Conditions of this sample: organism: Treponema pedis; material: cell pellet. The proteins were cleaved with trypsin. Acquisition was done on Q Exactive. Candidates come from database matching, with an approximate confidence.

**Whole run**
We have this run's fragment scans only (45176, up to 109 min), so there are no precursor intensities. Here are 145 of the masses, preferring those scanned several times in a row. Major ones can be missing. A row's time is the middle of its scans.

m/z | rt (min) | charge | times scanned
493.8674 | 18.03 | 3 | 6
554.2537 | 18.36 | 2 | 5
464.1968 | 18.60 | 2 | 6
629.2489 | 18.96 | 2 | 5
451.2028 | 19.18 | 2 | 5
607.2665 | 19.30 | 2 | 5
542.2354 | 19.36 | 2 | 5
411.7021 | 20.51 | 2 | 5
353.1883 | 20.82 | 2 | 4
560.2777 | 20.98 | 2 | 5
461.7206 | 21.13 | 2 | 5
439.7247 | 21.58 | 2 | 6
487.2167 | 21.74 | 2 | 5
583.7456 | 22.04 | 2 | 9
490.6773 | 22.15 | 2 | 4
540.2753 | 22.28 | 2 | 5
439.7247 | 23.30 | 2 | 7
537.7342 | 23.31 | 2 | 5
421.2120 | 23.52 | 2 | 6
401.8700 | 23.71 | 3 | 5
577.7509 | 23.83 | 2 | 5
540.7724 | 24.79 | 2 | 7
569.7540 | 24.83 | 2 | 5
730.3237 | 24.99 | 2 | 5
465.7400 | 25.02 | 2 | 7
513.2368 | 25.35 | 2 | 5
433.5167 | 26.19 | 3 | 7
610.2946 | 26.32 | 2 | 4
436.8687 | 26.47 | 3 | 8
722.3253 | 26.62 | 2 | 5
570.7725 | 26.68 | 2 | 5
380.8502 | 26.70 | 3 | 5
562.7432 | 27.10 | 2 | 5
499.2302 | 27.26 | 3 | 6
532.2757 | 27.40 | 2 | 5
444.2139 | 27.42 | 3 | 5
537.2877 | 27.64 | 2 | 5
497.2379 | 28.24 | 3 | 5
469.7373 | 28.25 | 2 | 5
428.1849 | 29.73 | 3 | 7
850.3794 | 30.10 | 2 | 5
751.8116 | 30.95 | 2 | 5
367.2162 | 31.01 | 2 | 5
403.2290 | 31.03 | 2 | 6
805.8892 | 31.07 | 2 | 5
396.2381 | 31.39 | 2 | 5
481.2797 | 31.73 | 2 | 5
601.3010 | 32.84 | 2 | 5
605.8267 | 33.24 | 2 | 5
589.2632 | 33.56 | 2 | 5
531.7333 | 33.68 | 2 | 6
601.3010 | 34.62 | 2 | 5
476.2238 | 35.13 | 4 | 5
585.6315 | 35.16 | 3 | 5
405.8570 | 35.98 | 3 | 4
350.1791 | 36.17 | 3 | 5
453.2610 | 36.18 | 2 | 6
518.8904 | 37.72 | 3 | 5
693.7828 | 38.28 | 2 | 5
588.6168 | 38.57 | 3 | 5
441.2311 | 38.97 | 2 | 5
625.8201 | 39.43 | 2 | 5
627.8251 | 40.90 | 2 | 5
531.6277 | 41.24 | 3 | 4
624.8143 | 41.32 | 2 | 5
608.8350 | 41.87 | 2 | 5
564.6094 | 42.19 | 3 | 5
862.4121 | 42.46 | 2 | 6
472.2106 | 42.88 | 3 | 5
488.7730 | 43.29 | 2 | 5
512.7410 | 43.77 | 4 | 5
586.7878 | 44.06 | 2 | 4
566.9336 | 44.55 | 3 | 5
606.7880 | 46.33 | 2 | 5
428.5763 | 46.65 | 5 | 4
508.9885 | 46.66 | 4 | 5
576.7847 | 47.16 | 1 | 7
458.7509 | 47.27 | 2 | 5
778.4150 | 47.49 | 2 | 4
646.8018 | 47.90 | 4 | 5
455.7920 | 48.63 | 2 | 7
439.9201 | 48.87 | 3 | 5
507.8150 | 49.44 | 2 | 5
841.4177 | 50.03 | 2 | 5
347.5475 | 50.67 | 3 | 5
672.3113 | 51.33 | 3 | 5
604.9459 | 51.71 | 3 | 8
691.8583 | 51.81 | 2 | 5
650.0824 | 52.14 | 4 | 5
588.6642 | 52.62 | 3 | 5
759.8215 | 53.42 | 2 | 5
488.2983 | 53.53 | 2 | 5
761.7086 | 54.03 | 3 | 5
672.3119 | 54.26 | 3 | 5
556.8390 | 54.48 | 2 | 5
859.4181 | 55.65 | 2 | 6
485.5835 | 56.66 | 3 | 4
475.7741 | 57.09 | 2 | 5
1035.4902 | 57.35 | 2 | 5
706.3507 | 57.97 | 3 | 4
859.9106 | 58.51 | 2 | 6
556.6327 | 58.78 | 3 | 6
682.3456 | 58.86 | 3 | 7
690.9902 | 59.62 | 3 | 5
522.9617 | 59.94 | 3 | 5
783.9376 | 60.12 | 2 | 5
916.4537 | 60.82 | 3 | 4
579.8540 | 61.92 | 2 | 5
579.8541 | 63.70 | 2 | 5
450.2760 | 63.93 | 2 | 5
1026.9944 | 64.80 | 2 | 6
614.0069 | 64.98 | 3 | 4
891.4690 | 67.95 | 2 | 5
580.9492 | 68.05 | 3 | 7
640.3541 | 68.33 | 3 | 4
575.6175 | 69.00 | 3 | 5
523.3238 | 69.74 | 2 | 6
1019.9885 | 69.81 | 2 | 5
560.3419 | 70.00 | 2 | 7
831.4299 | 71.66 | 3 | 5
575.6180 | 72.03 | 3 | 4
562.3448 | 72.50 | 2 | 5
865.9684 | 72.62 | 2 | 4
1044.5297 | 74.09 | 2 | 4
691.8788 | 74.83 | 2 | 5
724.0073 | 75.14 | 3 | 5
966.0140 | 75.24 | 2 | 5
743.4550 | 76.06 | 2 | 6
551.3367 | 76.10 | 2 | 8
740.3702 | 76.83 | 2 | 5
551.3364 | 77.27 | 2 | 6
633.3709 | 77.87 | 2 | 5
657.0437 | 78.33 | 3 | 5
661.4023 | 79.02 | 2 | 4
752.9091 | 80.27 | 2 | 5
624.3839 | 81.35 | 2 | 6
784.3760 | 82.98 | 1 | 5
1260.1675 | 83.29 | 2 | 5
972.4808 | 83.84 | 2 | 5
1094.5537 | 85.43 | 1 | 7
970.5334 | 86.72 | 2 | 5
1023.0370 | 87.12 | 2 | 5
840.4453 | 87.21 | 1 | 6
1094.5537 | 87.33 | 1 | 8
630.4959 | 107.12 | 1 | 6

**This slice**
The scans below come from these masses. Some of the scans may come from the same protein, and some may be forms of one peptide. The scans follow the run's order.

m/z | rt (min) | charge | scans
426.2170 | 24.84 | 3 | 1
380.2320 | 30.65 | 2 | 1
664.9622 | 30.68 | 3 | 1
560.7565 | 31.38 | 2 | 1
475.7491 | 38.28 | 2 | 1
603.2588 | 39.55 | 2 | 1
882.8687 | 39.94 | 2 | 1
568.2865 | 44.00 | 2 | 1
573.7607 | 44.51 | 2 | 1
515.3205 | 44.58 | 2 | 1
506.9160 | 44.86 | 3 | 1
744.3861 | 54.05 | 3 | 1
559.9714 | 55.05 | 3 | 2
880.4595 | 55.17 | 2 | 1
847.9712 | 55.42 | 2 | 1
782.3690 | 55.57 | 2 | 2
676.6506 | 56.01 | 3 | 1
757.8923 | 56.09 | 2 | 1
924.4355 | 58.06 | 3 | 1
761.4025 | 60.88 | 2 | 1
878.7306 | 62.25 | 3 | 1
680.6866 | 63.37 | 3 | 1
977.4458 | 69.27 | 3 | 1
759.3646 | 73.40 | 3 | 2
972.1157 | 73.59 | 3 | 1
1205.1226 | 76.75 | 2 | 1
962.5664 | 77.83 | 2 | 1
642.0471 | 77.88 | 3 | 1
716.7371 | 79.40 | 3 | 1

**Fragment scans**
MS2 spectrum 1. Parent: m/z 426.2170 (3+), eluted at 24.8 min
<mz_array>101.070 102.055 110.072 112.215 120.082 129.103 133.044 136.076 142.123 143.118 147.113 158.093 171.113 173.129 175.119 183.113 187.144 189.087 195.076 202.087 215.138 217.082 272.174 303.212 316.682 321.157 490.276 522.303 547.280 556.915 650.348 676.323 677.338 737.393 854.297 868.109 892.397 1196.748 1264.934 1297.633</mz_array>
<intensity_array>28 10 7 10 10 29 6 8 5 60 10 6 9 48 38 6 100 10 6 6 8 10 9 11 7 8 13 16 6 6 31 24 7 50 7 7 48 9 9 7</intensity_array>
Leading candidate: TLGLSEEDEKR
Reliability: confident
Source protein: RelA/SpoT (TPE_1422, S5ZMU2, Treponema pedis)
Peak identities: a2 at 187.14 | y7 at 892.40 | y1 at 175.12 | y5 at 676.32 | y2 at 303.21 | E immonium at 102.06 | b2 at 215.14 | y4 at 547.28 | y1-NH3 at 158.09

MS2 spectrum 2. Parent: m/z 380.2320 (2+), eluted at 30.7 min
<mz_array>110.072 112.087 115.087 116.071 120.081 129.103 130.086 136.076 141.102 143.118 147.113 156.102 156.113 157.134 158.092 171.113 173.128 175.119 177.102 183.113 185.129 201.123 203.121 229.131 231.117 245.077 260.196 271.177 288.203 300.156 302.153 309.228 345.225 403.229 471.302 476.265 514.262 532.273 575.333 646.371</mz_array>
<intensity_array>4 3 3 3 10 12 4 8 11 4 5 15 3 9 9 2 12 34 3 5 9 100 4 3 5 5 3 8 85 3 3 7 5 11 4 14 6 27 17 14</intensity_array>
Leading candidate: LAVMVAR
Reliability: confident
Source protein: Formate acetyltransferase (TPE_1458, S5ZZY6, Treponema pedis)
Peak identities: y1 at 175.12 | y5 at 575.33 | y6 at 646.37 | y4 at 476.27 | a2 at 157.13 | b2 at 185.13 | y1-NH3 at 158.09 | y3 at 345.23 | R-NH3 immonium at 112.09 | internal-AVM at 302.15 | y2-NH3 at 229.13

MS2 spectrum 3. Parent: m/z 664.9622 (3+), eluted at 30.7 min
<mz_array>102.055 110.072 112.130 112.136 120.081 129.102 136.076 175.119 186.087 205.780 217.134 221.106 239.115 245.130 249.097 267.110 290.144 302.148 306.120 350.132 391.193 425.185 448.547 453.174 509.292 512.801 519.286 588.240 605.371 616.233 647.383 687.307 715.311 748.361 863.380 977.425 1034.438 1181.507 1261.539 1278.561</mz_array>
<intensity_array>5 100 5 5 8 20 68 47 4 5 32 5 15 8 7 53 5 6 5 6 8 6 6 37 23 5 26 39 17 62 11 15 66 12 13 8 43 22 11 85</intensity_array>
Leading candidate: HEGEYVPFGNDNDKTDR
Reliability: confident
Source protein: Formate acetyltransferase (TPE_1458, S5ZZY6, Treponema pedis)
Peak identities: H immonium at 110.07 | y11 at 1278.56 | Y immonium at 136.08 | b6 at 715.31 | b5 at 616.23 | b2 at 267.11 | y1 at 175.12 | y9 at 1034.44 | a5 at 588.24 | b4 at 453.17 | y4 at 519.29 | y10 at 1181.51 | a2 at 239.12 | a6 at 687.31 | y7 at 863.38 | y6 at 748.36 | y11-NH3 at 1261.54 | F immonium at 120.08 | y8 at 977.43 | y3 at 391.19 | b2-H2O at 249.10 | internal-PFG at 302.15 | internal-GEY at 350.13 | E immonium at 102.06 | b3-H2O at 306.12 | y2 at 290.14

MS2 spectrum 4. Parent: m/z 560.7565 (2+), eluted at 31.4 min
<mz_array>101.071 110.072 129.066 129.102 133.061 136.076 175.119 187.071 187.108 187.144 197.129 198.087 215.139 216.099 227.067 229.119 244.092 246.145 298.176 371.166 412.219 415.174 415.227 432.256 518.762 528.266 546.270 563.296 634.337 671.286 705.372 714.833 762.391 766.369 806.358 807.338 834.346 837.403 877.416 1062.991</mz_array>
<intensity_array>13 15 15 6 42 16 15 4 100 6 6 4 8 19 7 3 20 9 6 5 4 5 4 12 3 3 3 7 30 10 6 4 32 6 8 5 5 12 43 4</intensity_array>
Leading candidate: DQDGAAMSLGR
Reliability: confident
Source protein: Formate acetyltransferase (TPE_1458, S5ZZY6, Treponema pedis)
Peak identities: y9 at 877.42 | y8 at 762.39 | y6 at 634.34 | b2 at 244.09 | a2 at 216.10 | y1 at 175.12 | Q immonium at 101.07 | y4 at 432.26 | y5 at 563.30 | b2-NH3 at 227.07 | y7 at 705.37 | y4-NH3 at 415.23 | y5-NH3 at 546.27

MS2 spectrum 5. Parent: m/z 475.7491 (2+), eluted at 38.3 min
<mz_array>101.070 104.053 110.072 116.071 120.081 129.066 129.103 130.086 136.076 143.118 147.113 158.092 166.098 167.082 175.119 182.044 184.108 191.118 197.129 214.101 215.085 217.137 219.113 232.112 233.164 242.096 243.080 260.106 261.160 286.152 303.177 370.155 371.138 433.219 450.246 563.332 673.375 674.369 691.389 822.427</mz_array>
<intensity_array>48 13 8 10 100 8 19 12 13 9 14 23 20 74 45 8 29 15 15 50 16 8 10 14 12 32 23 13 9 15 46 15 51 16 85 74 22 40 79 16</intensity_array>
Leading candidate: QMQLFGAR
Reliability: confident
Source protein: Formate acetyltransferase (TPE_1458, S5ZZY6, Treponema pedis)
Peak identities: F immonium at 120.08 | y4 at 450.25 | y6 at 691.39 | y5 at 563.33 | b3-NH3 at 371.14 | a1 at 101.07 | y3 at 303.18 | y1 at 175.12 | y6-NH3 at 674.37 | b2-H2O at 242.10 | b2-NH3 at 243.08 | y1-NH3 at 158.09 | y4-NH3 at 433.22 | y7 at 822.43 | y3-NH3 at 286.15 | b3-H2O at 370.16 | a2 at 232.11 | b2 at 260.11 | M immonium at 104.05 | internal-LF-CO at 233.16 | internal-LF at 261.16 | internal-GA at 129.07

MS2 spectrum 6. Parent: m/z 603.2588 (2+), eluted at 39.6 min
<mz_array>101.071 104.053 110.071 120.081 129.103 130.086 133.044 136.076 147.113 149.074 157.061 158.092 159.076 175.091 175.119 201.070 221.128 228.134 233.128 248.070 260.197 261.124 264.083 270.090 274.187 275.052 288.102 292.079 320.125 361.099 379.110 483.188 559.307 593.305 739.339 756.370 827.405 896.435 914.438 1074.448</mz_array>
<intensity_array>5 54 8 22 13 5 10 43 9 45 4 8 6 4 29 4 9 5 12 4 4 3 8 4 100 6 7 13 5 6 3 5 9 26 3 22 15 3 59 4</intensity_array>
Leading candidate: MC[+57.0215]SAYGFDVR
Reliability: confident
Source protein: Formate acetyltransferase (TPE_1458, S5ZZY6, Treponema pedis)
Peak identities: y2 at 274.19 | y8 at 914.44 | M immonium at 104.05 | Y immonium at 136.08 | y1 at 175.12 | y5 at 593.31 | F immonium at 120.08 | y6 at 756.37 | y7 at 827.41 | b2 at 292.08 | C(cam) immonium at 133.04 | a2 at 264.08 | y1-NH3 at 158.09 | b3-H2O at 361.10 | internal-SA at 159.08 | internal-YGFD at 483.19 | internal-GFD at 320.13 | internal-C[+57.0215]S at 248.07 | b3 at 379.11 | y6-NH3 at 739.34 | y8-H2O at 896.44

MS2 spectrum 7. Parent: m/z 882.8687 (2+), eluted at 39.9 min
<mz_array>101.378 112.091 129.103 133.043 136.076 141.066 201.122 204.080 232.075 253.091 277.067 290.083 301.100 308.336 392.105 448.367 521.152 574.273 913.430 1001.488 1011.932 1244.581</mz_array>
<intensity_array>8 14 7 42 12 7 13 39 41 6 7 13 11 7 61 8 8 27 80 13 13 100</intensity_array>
Leading candidate: C[+57.0215]AC[+57.0215]EPFSPGANPMNGR
Reliability: probable
Source protein: Formate acetyltransferase (TPE_1458, S5ZZY6, Treponema pedis)
Peak identities: y12 at 1244.58 | y9 at 913.43 | b3 at 392.11 | a1 at 133.04 | b2 at 232.08 | a2 at 204.08 | y5 at 574.27 | internal-C[+57.0215]E at 290.08 | b4 at 521.15

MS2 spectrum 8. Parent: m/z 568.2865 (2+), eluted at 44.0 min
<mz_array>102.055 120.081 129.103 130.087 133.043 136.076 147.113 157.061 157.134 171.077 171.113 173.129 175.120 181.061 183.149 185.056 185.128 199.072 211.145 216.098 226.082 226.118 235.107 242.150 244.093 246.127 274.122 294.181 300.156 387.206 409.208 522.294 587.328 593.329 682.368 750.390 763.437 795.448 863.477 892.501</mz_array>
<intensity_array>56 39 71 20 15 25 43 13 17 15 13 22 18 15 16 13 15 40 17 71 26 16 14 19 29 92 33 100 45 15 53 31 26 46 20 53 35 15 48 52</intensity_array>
Leading candidate: NEEGLAIDFK
Reliability: confident
Source protein: Formate acetyltransferase (TPE_1458, S5ZZY6, Treponema pedis)
Peak identities: y2 at 294.18 | a2 at 216.10 | y1-H2O at 129.10 | E immonium at 102.06 | y3 at 409.21 | y5 at 593.33 | internal-EGL at 300.16 | y1 at 147.11 | F immonium at 120.08 | y7 at 763.44 | y4 at 522.29 | b2 at 244.09 | b2-H2O at 226.08 | y1-NH3 at 130.09 | internal-GLA at 242.15

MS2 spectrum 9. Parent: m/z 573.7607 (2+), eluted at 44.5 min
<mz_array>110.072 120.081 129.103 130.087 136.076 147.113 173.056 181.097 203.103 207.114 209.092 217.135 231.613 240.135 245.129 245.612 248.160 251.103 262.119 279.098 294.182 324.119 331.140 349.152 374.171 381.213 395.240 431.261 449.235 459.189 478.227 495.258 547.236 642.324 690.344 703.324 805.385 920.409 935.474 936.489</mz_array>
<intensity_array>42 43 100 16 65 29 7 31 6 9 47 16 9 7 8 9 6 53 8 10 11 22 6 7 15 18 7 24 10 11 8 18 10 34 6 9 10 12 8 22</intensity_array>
Leading candidate: EPDYFNSFK
Reliability: confident
Source protein: Formate acetyltransferase (TPE_1458, S5ZZY6, Treponema pedis)
Peak identities: y1-H2O at 129.10 | Y immonium at 136.08 | internal-DY-CO at 251.10 | b2-H2O at 209.09 | F immonium at 120.08 | y5 at 642.32 | y1 at 147.11 | b3-H2O at 324.12 | y3 at 381.21 | y4 at 495.26 | y1-NH3 at 130.09 | y7 at 920.41 | y2 at 294.18 | internal-DY at 279.10 | y6 at 805.39 | internal-FN at 262.12 | y4-NH3 at 478.23 | internal-FNS at 349.15 | internal-FNS-H2O at 331.14

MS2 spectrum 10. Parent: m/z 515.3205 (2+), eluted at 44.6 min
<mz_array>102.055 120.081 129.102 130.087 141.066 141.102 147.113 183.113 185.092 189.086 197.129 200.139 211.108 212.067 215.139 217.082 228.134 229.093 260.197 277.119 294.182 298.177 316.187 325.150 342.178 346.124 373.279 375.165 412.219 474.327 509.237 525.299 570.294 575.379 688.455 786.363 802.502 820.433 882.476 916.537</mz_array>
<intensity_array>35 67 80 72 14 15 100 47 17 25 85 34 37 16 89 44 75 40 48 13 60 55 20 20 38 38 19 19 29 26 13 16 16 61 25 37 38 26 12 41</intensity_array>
Leading candidate: INNLTTLLK
Reliability: confident
Source protein: Formate acetyltransferase (TPE_1458, S5ZZY6, Treponema pedis)
Peak identities: y1 at 147.11 | internal-LT at 215.14 | internal-LT-H2O at 197.13 | y1-H2O at 129.10 | b2 at 228.13 | y1-NH3 at 130.09 | y5 at 575.38 | internal-LTT-H2O at 298.18 | y2 at 260.20 | y8 at 916.54 | internal-NN at 229.09 | b3 at 342.18 | y7 at 802.50 | b2-NH3 at 211.11 | a2 at 200.14 | y4 at 474.33 | y6 at 688.46 | b3-NH3 at 325.15 | internal-LTT at 316.19 | y3 at 373.28

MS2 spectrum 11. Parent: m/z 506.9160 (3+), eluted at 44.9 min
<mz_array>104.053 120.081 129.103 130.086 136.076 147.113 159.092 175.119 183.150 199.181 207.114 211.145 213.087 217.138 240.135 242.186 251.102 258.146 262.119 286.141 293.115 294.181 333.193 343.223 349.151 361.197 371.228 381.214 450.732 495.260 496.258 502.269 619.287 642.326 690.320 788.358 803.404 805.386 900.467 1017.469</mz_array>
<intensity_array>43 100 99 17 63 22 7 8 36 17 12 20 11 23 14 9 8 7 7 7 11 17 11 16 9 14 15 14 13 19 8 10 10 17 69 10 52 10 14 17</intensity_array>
Relative to scan 9, the neutral mass is about 372.22 Da heavier. Recurring here: scan 9's y1, y2, y3, y4, y5 and y6.
Leading candidate: MLKEPDYFNSFK
Reliability: confident
Source protein: Formate acetyltransferase (TPE_1458, S5ZZY6, Treponema pedis)
Peak identities: F immonium at 120.08 | y1-H2O at 129.10 | Y immonium at 136.08 | M immonium at 104.05 | a2 at 217.14 | y1 at 147.11 | y4 at 495.26 | y2 at 294.18 | y8 at 1017.47 | y1-NH3 at 130.09 | y5 at 642.33 | internal-LKE at 371.23 | y3 at 381.21 | internal-KE-H2O at 240.14 | internal-PD at 213.09 | y6 at 805.39 | y6-NH3 at 788.36 | b4 at 502.27 | internal-LK at 242.19 | internal-FNS at 349.15 | internal-KE at 258.15 | internal-FN at 262.12

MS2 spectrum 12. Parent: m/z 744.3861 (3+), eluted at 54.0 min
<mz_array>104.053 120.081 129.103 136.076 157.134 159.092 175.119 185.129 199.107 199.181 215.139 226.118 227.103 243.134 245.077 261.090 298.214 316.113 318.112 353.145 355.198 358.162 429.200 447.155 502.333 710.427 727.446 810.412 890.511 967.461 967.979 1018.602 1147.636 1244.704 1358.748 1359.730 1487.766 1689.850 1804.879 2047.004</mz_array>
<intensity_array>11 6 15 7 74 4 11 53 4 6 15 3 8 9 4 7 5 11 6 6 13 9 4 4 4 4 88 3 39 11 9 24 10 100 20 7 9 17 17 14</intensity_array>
Leading candidate: ALLEDAMENPEKYPQLTIR
Reliability: confident
Source protein: Formate acetyltransferase (TPE_1458, S5ZZY6, Treponema pedis)
Peak identities: y10 at 1244.70 | y6 at 727.45 | a2 at 157.13 | b2 at 185.13 | y7 at 890.51 | y8 at 1018.60 | y11 at 1358.75 | y15 at 1804.88 | y14 at 1689.85 | internal-LT at 215.14 | y17 at 2047.00 | internal-PEK at 355.20 | y16^2 at 967.46 | M immonium at 104.05 | internal-EDA at 316.11 | y1 at 175.12 | y9 at 1147.64 | internal-LED at 358.16 | y12 at 1487.77 | internal-LE at 243.13 | internal-PE at 227.10 | Y immonium at 136.08 | internal-ME at 261.09 | internal-DAM at 318.11 | b3 at 298.21 | internal-EDAM at 447.16 | internal-PE-CO at 199.11 | internal-ED at 245.08 | y4 at 502.33 | internal-LEDA at 429.20 | y6-NH3 at 710.43 | internal-PQ at 226.12

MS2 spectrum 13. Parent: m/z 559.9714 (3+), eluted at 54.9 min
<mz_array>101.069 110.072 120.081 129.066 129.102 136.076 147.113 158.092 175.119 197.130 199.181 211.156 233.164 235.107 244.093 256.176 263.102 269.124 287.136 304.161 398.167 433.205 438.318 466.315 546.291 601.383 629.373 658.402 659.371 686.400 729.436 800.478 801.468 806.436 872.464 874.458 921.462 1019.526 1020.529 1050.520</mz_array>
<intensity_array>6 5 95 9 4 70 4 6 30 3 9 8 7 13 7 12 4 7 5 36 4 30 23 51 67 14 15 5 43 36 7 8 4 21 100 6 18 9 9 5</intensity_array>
Leading candidate: RVPLYGADFLIEER
Reliability: confident
Source protein: Formate acetyltransferase (TPE_1458, S5ZZY6, Treponema pedis)
Peak identities: b8 at 872.46 | F immonium at 120.08 | Y immonium at 136.08 | y4 at 546.29 | b4 at 466.32 | y5 at 659.37 | b6 at 686.40 | y2 at 304.16 | y1 at 175.12 | y3 at 433.21 | a4 at 438.32 | y6 at 806.44 | y7 at 921.46 | b5 at 629.37 | a5 at 601.38 | internal-DF-CO at 235.11 | b2 at 256.18 | b9+i at 1020.53 | b9 at 1019.53 | internal-GA at 129.07 | internal-GAD at 244.09 | y1-NH3 at 158.09 | a6 at 658.40 | y2-NH3 at 287.14 | internal-DF at 263.10 | internal-VP at 197.13

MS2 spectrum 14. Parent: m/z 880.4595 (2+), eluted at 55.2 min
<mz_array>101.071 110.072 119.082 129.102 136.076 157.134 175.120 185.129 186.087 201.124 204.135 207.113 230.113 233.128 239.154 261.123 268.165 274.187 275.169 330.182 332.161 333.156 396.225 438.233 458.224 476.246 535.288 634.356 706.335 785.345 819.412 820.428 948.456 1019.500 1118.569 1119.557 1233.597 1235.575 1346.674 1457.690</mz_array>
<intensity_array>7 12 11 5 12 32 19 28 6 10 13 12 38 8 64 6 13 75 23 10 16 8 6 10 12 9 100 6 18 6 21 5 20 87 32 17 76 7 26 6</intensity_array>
Leading candidate: ALTQLDVAELTESDVR
Reliability: confident
Source protein: Formate acetyltransferase (TPE_1458, S5ZZY6, Treponema pedis)
Peak identities: y9 at 1019.50 | y11 at 1233.60 | y2 at 274.19 | internal-TQ at 230.11 | y10 at 1118.57 | a2 at 157.13 | b2 at 185.13 | y12 at 1346.67 | y7 at 819.41 | y8 at 948.46 | y1 at 175.12 | y6 at 706.34 | b3-H2O at 268.17 | internal-TQLD at 458.22 | y4 at 476.25 | Q immonium at 101.07 | b4-H2O at 396.23
Probable co-eluting peptide: LSFEEGVDSYVPYAGK, charge 2, m/z 880.92; its peaks: b2 at 201.12 | y2 at 204.14 | y3 at 275.17 | y4 at 438.23 | y5 at 535.29 | y6 at 634.36

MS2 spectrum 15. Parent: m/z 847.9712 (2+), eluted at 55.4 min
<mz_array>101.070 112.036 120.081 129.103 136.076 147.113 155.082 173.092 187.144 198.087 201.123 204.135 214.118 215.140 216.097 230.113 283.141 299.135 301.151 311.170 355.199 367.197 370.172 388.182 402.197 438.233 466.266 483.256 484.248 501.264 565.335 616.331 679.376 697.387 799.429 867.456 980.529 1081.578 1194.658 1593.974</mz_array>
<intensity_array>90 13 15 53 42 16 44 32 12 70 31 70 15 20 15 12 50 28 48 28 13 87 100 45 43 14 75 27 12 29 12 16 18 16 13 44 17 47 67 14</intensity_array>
Leading candidate: ATQSILTITSNVVYGK
Reliability: confident
Source protein: Formate acetyltransferase (TPE_1458, S5ZZY6, Treponema pedis)
Peak identities: b4-H2O at 370.17 | Q immonium at 101.07 | y3 at 367.20 | y4 at 466.27 | y2 at 204.14 | internal-QS-H2O at 198.09 | y11 at 1194.66 | y1-H2O at 129.10 | b3-H2O at 283.14 | b3 at 301.15 | y10 at 1081.58 | b4 at 388.18 | b2-H2O at 155.08 | y8 at 867.46 | internal-TSNV at 402.20 | Y immonium at 136.08 | b2 at 173.09 | internal-SI at 201.12 | b5 at 501.26 | b5-H2O at 483.26 | internal-LT at 215.14 | y6 at 679.38 | y9 at 980.53 | b7-H2O at 697.39 | y1 at 147.11 | internal-QS at 216.10 | internal-NV at 214.12 | internal-TQ at 230.11 | internal-LT-CO at 187.14 | y5 at 565.34

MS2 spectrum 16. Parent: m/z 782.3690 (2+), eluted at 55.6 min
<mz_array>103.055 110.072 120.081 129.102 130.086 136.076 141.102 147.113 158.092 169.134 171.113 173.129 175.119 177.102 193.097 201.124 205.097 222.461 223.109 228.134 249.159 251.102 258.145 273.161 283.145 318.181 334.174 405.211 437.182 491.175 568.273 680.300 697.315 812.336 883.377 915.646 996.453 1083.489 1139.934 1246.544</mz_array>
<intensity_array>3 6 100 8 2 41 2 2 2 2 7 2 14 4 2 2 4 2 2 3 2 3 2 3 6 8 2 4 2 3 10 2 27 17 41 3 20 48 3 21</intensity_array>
Leading candidate: LGFYSLADEYTER
Reliability: confident
Source protein: RelA/SpoT (TPE_1422, S5ZMU2, Treponema pedis)
Peak identities: F immonium at 120.08 | y9 at 1083.49 | y7 at 883.38 | Y immonium at 136.08 | y5 at 697.32 | y10 at 1246.54 | b9 at 996.45 | y6 at 812.34 | y1 at 175.12 | b5 at 568.27 | b3 at 318.18 | b2 at 171.11 | y3 at 405.21 | internal-GF-CO at 177.10 | internal-GF at 205.10 | internal-YS at 251.10 | internal-YS-CO at 223.11 | y5-NH3 at 680.30 | internal-SL-CO at 173.13 | internal-SL at 201.12 | y1-NH3 at 158.09

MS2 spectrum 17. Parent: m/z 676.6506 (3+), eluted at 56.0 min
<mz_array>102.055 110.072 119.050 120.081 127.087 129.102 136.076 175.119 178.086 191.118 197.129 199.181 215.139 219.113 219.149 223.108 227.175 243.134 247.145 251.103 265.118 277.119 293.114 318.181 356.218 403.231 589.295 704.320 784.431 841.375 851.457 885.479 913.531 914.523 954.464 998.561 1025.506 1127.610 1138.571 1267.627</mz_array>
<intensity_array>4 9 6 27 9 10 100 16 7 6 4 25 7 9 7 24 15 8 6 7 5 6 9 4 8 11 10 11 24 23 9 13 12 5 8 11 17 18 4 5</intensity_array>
Leading candidate: YSYEAFELALHDADVER
Reliability: confident
Source protein: Formate acetyltransferase (TPE_1458, S5ZZY6, Treponema pedis)
Peak identities: Y immonium at 136.08 | F immonium at 120.08 | a2 at 223.11 | y7 at 841.38 | y9 at 1025.51 | y1 at 175.12 | y3 at 403.23 | y6 at 704.32 | y5 at 589.30 | internal-YE at 293.11 | H immonium at 110.07 | internal-AF at 219.11 | y8 at 954.46 | internal-EL at 243.13 | b2 at 251.10 | internal-EL-CO at 215.14 | internal-AF-CO at 191.12 | internal-FE at 277.12 | y11 at 1267.63 | internal-YE-CO at 265.12 | E immonium at 102.06
Probable co-eluting peptide: IIEITPNGIIDR, charge 2, m/z 677.39; its peaks: b2 at 227.18 | b3 at 356.22 | y7 at 784.43 | y8 at 885.48 | y9 at 998.56 | y10 at 1127.61

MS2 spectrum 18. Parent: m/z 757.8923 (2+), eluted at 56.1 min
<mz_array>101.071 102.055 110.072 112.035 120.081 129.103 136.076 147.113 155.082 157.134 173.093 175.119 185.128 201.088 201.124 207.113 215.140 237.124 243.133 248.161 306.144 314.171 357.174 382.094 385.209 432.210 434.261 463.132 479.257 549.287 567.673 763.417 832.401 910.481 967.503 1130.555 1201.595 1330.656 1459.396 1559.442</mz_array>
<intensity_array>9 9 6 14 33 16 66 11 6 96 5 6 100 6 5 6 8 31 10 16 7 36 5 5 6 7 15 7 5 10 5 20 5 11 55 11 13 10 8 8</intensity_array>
Leading candidate: ALEAYGFTLDSVTK
Reliability: confident
Source protein: Formate acetyltransferase (TPE_1458, S5ZZY6, Treponema pedis)
Peak identities: b2 at 185.13 | a2 at 157.13 | Y immonium at 136.08 | y9 at 967.50 | b3 at 314.17 | F immonium at 120.08 | y7 at 763.42 | y2 at 248.16 | y1-H2O at 129.10 | y4 at 434.26 | y11 at 1201.60 | y10 at 1130.56 | y8 at 910.48 | y1 at 147.11 | internal-LE at 243.13 | y5 at 549.29 | y12 at 1330.66 | E immonium at 102.06 | internal-TL at 215.14 | internal-GFT at 306.14 | b4 at 385.21 | internal-EA at 201.09 | internal-EA-CO at 173.09 | internal-VT at 201.12

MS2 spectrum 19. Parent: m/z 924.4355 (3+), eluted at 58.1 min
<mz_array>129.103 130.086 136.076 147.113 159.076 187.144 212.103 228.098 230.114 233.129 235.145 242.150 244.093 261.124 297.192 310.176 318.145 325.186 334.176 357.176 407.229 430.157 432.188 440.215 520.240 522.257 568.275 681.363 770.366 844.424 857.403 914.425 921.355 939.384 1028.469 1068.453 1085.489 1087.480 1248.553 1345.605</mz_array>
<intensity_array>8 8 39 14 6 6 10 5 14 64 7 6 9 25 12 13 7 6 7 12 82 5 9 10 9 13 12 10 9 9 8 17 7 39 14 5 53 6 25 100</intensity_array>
Leading candidate: SDSFIFLLGAGASC[+57.0215]DAHIPISSDMMK picked at isotope +1
Reliability: unlikely
Alternative assignments: KASLYNHFESRDAM[+15.9949]YAATLAHC[+57.0215]AK (unlikely)
Source protein: SIR2-like domain-containing protein (HMPREF9195_01253, A0AA87NT80, Treponema medium), if the peptide is right
Peak identities (top candidate): y2-NH3 at 261.12 | y1 at 147.11 | y20-H2O^2 at 1028.47 | y1-H2O at 129.10 | y1-NH3 at 130.09

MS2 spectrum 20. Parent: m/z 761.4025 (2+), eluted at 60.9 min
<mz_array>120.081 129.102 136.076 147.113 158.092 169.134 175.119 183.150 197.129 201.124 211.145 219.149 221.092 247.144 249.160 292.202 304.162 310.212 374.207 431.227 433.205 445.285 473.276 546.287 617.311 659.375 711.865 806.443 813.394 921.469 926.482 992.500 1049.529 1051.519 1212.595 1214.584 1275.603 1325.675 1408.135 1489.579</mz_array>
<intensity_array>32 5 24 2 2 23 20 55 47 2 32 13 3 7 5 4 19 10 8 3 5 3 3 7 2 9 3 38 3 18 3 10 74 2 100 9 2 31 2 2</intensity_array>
Relative to scan 13, the neutral mass is about 156.10 Da lighter. Recurring here: scan 13's y1, y2, y3, y4, y5, y6 and y7. Moved by the same mass: that scan's b4 to 310.21 (b3 here), b5 to 473.28 (b4 here).
Leading candidate: VPLYGADFLIEER
Reliability: confident
Source protein: Formate acetyltransferase (TPE_1458, S5ZZY6, Treponema pedis)
Peak identities: y10 at 1212.60 | y9 at 1049.53 | internal-PL-CO at 183.15 | b2 at 197.13 | y6 at 806.44 | F immonium at 120.08 | internal-PL at 211.15 | y11 at 1325.68 | Y immonium at 136.08 | a2 at 169.13 | y1 at 175.12 | y2 at 304.16 | y7 at 921.47 | b3 at 310.21 | y8 at 992.50 | y5 at 659.38 | internal-PLY at 374.21 | y4 at 546.29 | y3 at 433.21 | b3-H2O at 292.20 | b4 at 473.28 | y12^2 at 711.87 | a4 at 445.29 | internal-YG at 221.09 | internal-PLYG at 431.23 | y1-NH3 at 158.09

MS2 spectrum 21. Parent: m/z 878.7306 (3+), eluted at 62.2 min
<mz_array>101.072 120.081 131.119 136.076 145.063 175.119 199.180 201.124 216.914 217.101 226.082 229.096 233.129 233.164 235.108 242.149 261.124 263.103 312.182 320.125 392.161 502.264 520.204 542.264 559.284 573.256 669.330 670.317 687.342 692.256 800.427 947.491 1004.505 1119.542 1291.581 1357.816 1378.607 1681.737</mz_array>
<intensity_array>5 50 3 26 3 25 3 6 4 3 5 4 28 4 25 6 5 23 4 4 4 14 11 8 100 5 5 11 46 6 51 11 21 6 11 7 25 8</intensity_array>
Leading candidate: DFIQNNYTPYSGDDGFLQGPTER
Reliability: confident
Source protein: Formate acetyltransferase (TPE_1458, S5ZZY6, Treponema pedis)
Peak identities: y5 at 559.28 | y7 at 800.43 | F immonium at 120.08 | y6 at 687.34 | internal-PY-CO at 233.13 | Y immonium at 136.08 | a2 at 235.11 | y1 at 175.12 | y13 at 1378.61 | b2 at 263.10 | y9 at 1004.51 | y4 at 502.26 | y6-NH3 at 670.32 | y12 at 1291.58 | internal-PYSGD at 520.20 | y8 at 947.49 | y10 at 1119.54 | internal-IQ at 242.15 | y6-H2O at 669.33 | internal-PY at 261.12 | Q immonium at 101.07 | internal-DGF at 320.13

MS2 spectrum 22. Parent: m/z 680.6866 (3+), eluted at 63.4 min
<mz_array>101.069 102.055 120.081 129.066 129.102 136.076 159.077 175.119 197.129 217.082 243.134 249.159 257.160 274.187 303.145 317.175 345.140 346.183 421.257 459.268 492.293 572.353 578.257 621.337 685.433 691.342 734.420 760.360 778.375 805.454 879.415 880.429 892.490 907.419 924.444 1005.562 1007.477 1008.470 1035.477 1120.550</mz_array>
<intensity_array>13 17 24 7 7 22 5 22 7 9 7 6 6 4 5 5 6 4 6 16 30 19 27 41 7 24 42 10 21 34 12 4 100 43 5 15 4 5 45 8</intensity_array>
Leading candidate: YREEISEQISALEAFVR
Reliability: confident
Source protein: Formate acetyltransferase (TPE_1458, S5ZZY6, Treponema pedis)
Peak identities: y8 at 892.49 | b8 at 1035.48 | b7 at 907.42 | y6 at 734.42 | y5 at 621.34 | y7 at 805.45 | y4 at 492.29 | b4 at 578.26 | b5 at 691.34 | F immonium at 120.08 | Y immonium at 136.08 | y1 at 175.12 | b6 at 778.38 | E immonium at 102.06 | b6-H2O at 760.36 | internal-SE at 217.08 | internal-EI at 243.13 | internal-SEQ at 345.14 | y3 at 421.26 | y2-NH3 at 257.16 | b2-NH3 at 303.15 | internal-SA at 159.08 | a8 at 1007.48 | y2 at 274.19

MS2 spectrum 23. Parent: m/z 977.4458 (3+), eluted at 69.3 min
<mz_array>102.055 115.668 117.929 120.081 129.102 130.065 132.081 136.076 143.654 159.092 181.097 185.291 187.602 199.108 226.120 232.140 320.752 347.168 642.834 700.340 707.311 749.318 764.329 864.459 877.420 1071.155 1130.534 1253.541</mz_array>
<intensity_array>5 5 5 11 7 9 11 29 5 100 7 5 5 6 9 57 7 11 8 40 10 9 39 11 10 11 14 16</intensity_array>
Leading candidate: TPEYNELFSGDPTWVTESIGGM[+15.9949]GVDGR
Reliability: probable
Source protein: Formate acetyltransferase (TPE_1458, S5ZZY6, Treponema pedis)
Peak identities: W immonium at 159.09 | y2 at 232.14 | y8-CH4SO at 700.34 | y8 at 764.33 | Y immonium at 136.08 | b11 at 1253.54 | y3 at 347.17 | F immonium at 120.08 | y9 at 877.42 | y7 at 707.31 | b2-H2O at 181.10 | b2 at 199.11 | E immonium at 102.06

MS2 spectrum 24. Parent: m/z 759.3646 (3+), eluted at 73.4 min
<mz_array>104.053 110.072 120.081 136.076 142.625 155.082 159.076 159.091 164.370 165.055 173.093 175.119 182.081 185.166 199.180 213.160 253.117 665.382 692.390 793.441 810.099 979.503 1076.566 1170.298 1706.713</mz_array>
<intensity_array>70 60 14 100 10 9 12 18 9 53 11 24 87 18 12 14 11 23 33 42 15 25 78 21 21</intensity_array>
Leading candidate: not identified

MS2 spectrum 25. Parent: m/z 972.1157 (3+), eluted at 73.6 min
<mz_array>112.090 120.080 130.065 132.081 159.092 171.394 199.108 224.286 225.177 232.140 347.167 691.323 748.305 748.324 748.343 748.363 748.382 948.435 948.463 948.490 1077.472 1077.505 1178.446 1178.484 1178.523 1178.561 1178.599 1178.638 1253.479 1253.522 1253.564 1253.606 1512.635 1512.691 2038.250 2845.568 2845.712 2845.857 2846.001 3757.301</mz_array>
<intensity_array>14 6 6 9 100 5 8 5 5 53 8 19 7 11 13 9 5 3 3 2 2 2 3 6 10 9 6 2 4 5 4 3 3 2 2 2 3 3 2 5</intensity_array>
Relative to scan 23, the neutral mass is about 15.99 Da lighter. The peaks in common include scan 23's b2, b11, y2 and y3. Moved by the same mass: that scan's y7 to 691.32, y8 to 748.34.
Leading candidate: TPEYNELFSGDPTWVTESIGGMGVDGR
Reliability: probable
Source protein: Formate acetyltransferase (TPE_1458, S5ZZY6, Treponema pedis)
Peak identities: W immonium at 159.09 | y2 at 232.14 | y7 at 691.32 | y8 at 748.34 | y12 at 1178.56 | b2 at 199.11 | y3 at 347.17 | F immonium at 120.08 | b11 at 1253.52 | y10 at 948.46 | y11 at 1077.51

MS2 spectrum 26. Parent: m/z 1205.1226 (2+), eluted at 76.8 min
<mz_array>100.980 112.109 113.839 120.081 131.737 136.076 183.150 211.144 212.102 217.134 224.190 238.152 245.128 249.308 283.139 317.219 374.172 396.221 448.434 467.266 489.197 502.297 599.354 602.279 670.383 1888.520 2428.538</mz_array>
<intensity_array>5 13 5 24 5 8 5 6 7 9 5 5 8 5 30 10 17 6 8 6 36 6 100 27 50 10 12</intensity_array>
Leading candidate: LPFEDIGDGISYTFAIAPNALGK
Reliability: probable
Source protein: Formate acetyltransferase (TPE_1458, S5ZZY6, Treponema pedis)
Peak identities: y6 at 599.35 | y7 at 670.38 | internal-PFED at 489.20 | internal-APN at 283.14 | b5 at 602.28 | F immonium at 120.08 | internal-PFE at 374.17 | y3 at 317.22 | internal-PF-CO at 217.13 | internal-PF at 245.13 | Y immonium at 136.08 | internal-PN at 212.10 | b2 at 211.14 | y5 at 502.30 | internal-IAPN at 396.22 | a2 at 183.15

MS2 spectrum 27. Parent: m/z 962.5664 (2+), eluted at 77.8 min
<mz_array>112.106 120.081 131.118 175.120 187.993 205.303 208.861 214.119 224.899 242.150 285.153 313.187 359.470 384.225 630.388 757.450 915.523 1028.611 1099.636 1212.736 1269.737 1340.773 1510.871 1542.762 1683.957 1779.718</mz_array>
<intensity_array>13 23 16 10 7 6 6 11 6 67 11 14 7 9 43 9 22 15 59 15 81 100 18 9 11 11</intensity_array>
Leading candidate: IQATGIAGLAIVADSLAAIR
Reliability: confident
Source protein: Formate acetyltransferase (TPE_1458, S5ZZY6, Treponema pedis)
Peak identities: y14 at 1340.77 | y13 at 1269.74 | b2 at 242.15 | y11 at 1099.64 | y6 at 630.39 | y9 at 915.52 | y16 at 1510.87 | y12 at 1212.74 | y10 at 1028.61 | b3 at 313.19 | y1 at 175.12

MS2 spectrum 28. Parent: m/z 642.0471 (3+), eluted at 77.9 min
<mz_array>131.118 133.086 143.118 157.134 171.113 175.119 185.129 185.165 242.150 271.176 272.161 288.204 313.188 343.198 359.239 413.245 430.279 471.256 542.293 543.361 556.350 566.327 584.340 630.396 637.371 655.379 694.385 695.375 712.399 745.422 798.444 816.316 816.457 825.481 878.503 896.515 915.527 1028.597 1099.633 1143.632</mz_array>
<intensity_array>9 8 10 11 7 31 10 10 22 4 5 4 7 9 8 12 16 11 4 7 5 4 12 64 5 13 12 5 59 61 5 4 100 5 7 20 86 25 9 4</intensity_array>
Same neutral mass as scan 27, at another charge and at about the same time. Shared peaks include that scan's b2, b3, y1, y6, y9, y10 and y11.
Leading candidate: IQATGIAGLAIVADSLAAIR
Reliability: confident
Source protein: Formate acetyltransferase (TPE_1458, S5ZZY6, Treponema pedis)
Peak identities: y8 at 816.46 | y9 at 915.53 | y6 at 630.40 | y7 at 745.42 | b8 at 712.40 | y1 at 175.12 | y10 at 1028.60 | b2 at 242.15 | b10 at 896.52 | y4 at 430.28 | b7 at 655.38 | b6 at 584.34 | y4-NH3 at 413.25 | b8-H2O at 694.39 | b5 at 471.26 | internal-IA-CO at 157.13 | internal-IA at 185.13 | internal-GI-CO at 143.12 | y11 at 1099.63 | internal-ATGI at 343.20 | y3 at 359.24 | b3 at 313.19 | y5 at 543.36 | internal-GI at 171.11 | b10-H2O at 878.50 | b9 at 825.48 | b8-NH3 at 695.38 | internal-TGI at 272.16 | y8-H2O at 798.44 | b7-H2O at 637.37 | b6-H2O at 566.33 | y2 at 288.20 | y2-NH3 at 271.18

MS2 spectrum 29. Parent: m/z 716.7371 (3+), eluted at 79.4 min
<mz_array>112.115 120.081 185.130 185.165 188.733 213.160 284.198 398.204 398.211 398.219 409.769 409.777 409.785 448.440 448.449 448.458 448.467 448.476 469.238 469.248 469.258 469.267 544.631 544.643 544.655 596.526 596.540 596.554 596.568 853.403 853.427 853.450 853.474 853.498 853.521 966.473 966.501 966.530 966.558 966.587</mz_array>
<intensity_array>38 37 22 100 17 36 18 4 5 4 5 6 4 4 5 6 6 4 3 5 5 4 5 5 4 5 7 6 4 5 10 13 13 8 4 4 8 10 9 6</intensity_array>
Leading candidate: VIALESIDDLILAAIEAHNK
Reliability: probable
Source protein: RelA/SpoT (TPE_1422, S5ZMU2, Treponema pedis)
Peak identities: a2 at 185.17 | b2 at 213.16 | internal-IA at 185.13 | b3 at 284.20 | y8 at 853.45 | y9 at 966.53 | y4 at 469.25 | y3 at 398.21

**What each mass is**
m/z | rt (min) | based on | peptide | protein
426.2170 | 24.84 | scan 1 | TLGLSEEDEKR | RelA/SpoT (S5ZMU2)
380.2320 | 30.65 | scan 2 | LAVMVAR | Formate acetyltransferase (S5ZZY6)
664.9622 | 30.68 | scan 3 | HEGEYVPFGNDNDKTDR | Formate acetyltransferase (S5ZZY6)
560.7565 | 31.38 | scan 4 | DQDGAAMSLGR | Formate acetyltransferase (S5ZZY6)
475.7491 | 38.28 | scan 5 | QMQLFGAR | Formate acetyltransferase (S5ZZY6)
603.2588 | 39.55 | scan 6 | MC[+57.0215]SAYGFDVR | Formate acetyltransferase (S5ZZY6)
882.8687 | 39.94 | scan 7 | C[+57.0215]AC[+57.0215]EPFSPGANPMNGR | Formate acetyltransferase (S5ZZY6)
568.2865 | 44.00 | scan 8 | NEEGLAIDFK | Formate acetyltransferase (S5ZZY6)
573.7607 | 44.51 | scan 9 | EPDYFNSFK | Formate acetyltransferase (S5ZZY6)
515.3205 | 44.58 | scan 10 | INNLTTLLK | Formate acetyltransferase (S5ZZY6)
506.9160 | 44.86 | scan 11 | MLKEPDYFNSFK | Formate acetyltransferase (S5ZZY6)
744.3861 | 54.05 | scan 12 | ALLEDAMENPEKYPQLTIR | Formate acetyltransferase (S5ZZY6)
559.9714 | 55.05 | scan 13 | RVPLYGADFLIEER | Formate acetyltransferase (S5ZZY6)
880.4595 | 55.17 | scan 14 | ALTQLDVAELTESDVR | Formate acetyltransferase (S5ZZY6)
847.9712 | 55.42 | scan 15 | ATQSILTITSNVVYGK | Formate acetyltransferase (S5ZZY6)
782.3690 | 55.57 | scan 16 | LGFYSLADEYTER | RelA/SpoT (S5ZMU2)
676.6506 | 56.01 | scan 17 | YSYEAFELALHDADVER | Formate acetyltransferase (S5ZZY6)
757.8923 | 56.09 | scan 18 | ALEAYGFTLDSVTK | Formate acetyltransferase (S5ZZY6)
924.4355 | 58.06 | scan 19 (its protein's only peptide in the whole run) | SDSFIFLLGAGASC[+57.0215]DAHIPISSDMMK picked at isotope +1 (only a guess) | SIR2-like domain-containing protein (A0AA87NT80), if the peptide is right (rests on one peptide)
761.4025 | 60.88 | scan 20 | VPLYGADFLIEER | Formate acetyltransferase (S5ZZY6)
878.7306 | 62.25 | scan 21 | DFIQNNYTPYSGDDGFLQGPTER | Formate acetyltransferase (S5ZZY6)
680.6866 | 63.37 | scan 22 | YREEISEQISALEAFVR | Formate acetyltransferase (S5ZZY6)
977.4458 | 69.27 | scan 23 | TPEYNELFSGDPTWVTESIGGM[+15.9949]GVDGR | Formate acetyltransferase (S5ZZY6)
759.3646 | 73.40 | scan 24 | unknown | -
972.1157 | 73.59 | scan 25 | TPEYNELFSGDPTWVTESIGGMGVDGR | Formate acetyltransferase (S5ZZY6)
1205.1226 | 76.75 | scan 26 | LPFEDIGDGISYTFAIAPNALGK | Formate acetyltransferase (S5ZZY6)
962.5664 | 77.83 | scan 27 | IQATGIAGLAIVADSLAAIR | Formate acetyltransferase (S5ZZY6)
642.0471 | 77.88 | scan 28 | IQATGIAGLAIVADSLAAIR | Formate acetyltransferase (S5ZZY6)
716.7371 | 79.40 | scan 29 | VIALESIDDLILAAIEAHNK | RelA/SpoT (S5ZMU2)

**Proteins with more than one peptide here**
- Scans 1, 16 and 29: 3 peptides of RelA/SpoT (TPE_1422, S5ZMU2, Treponema pedis). These scans cover residues 254-266, 286-305 and 425-435 of its 447 residues.
- Scans 2, 3, 4, 5, 6, 7, 8, 9, 10, 11, 12, 13, 14, 15, 17, 18, 20, 21, 22, 23, 25, 26, 27 and 28: 22 peptides of Formate acetyltransferase (TPE_1458, S5ZZY6, Treponema pedis). These scans cover residues 12-23, 35-57, 128-141, 190-203, 206-248, 271-281, 323-349, 430-437, 506-542, 551-584, 601-616, 626-641, 656-678, 684-692 and 711-729 of its 757 residues.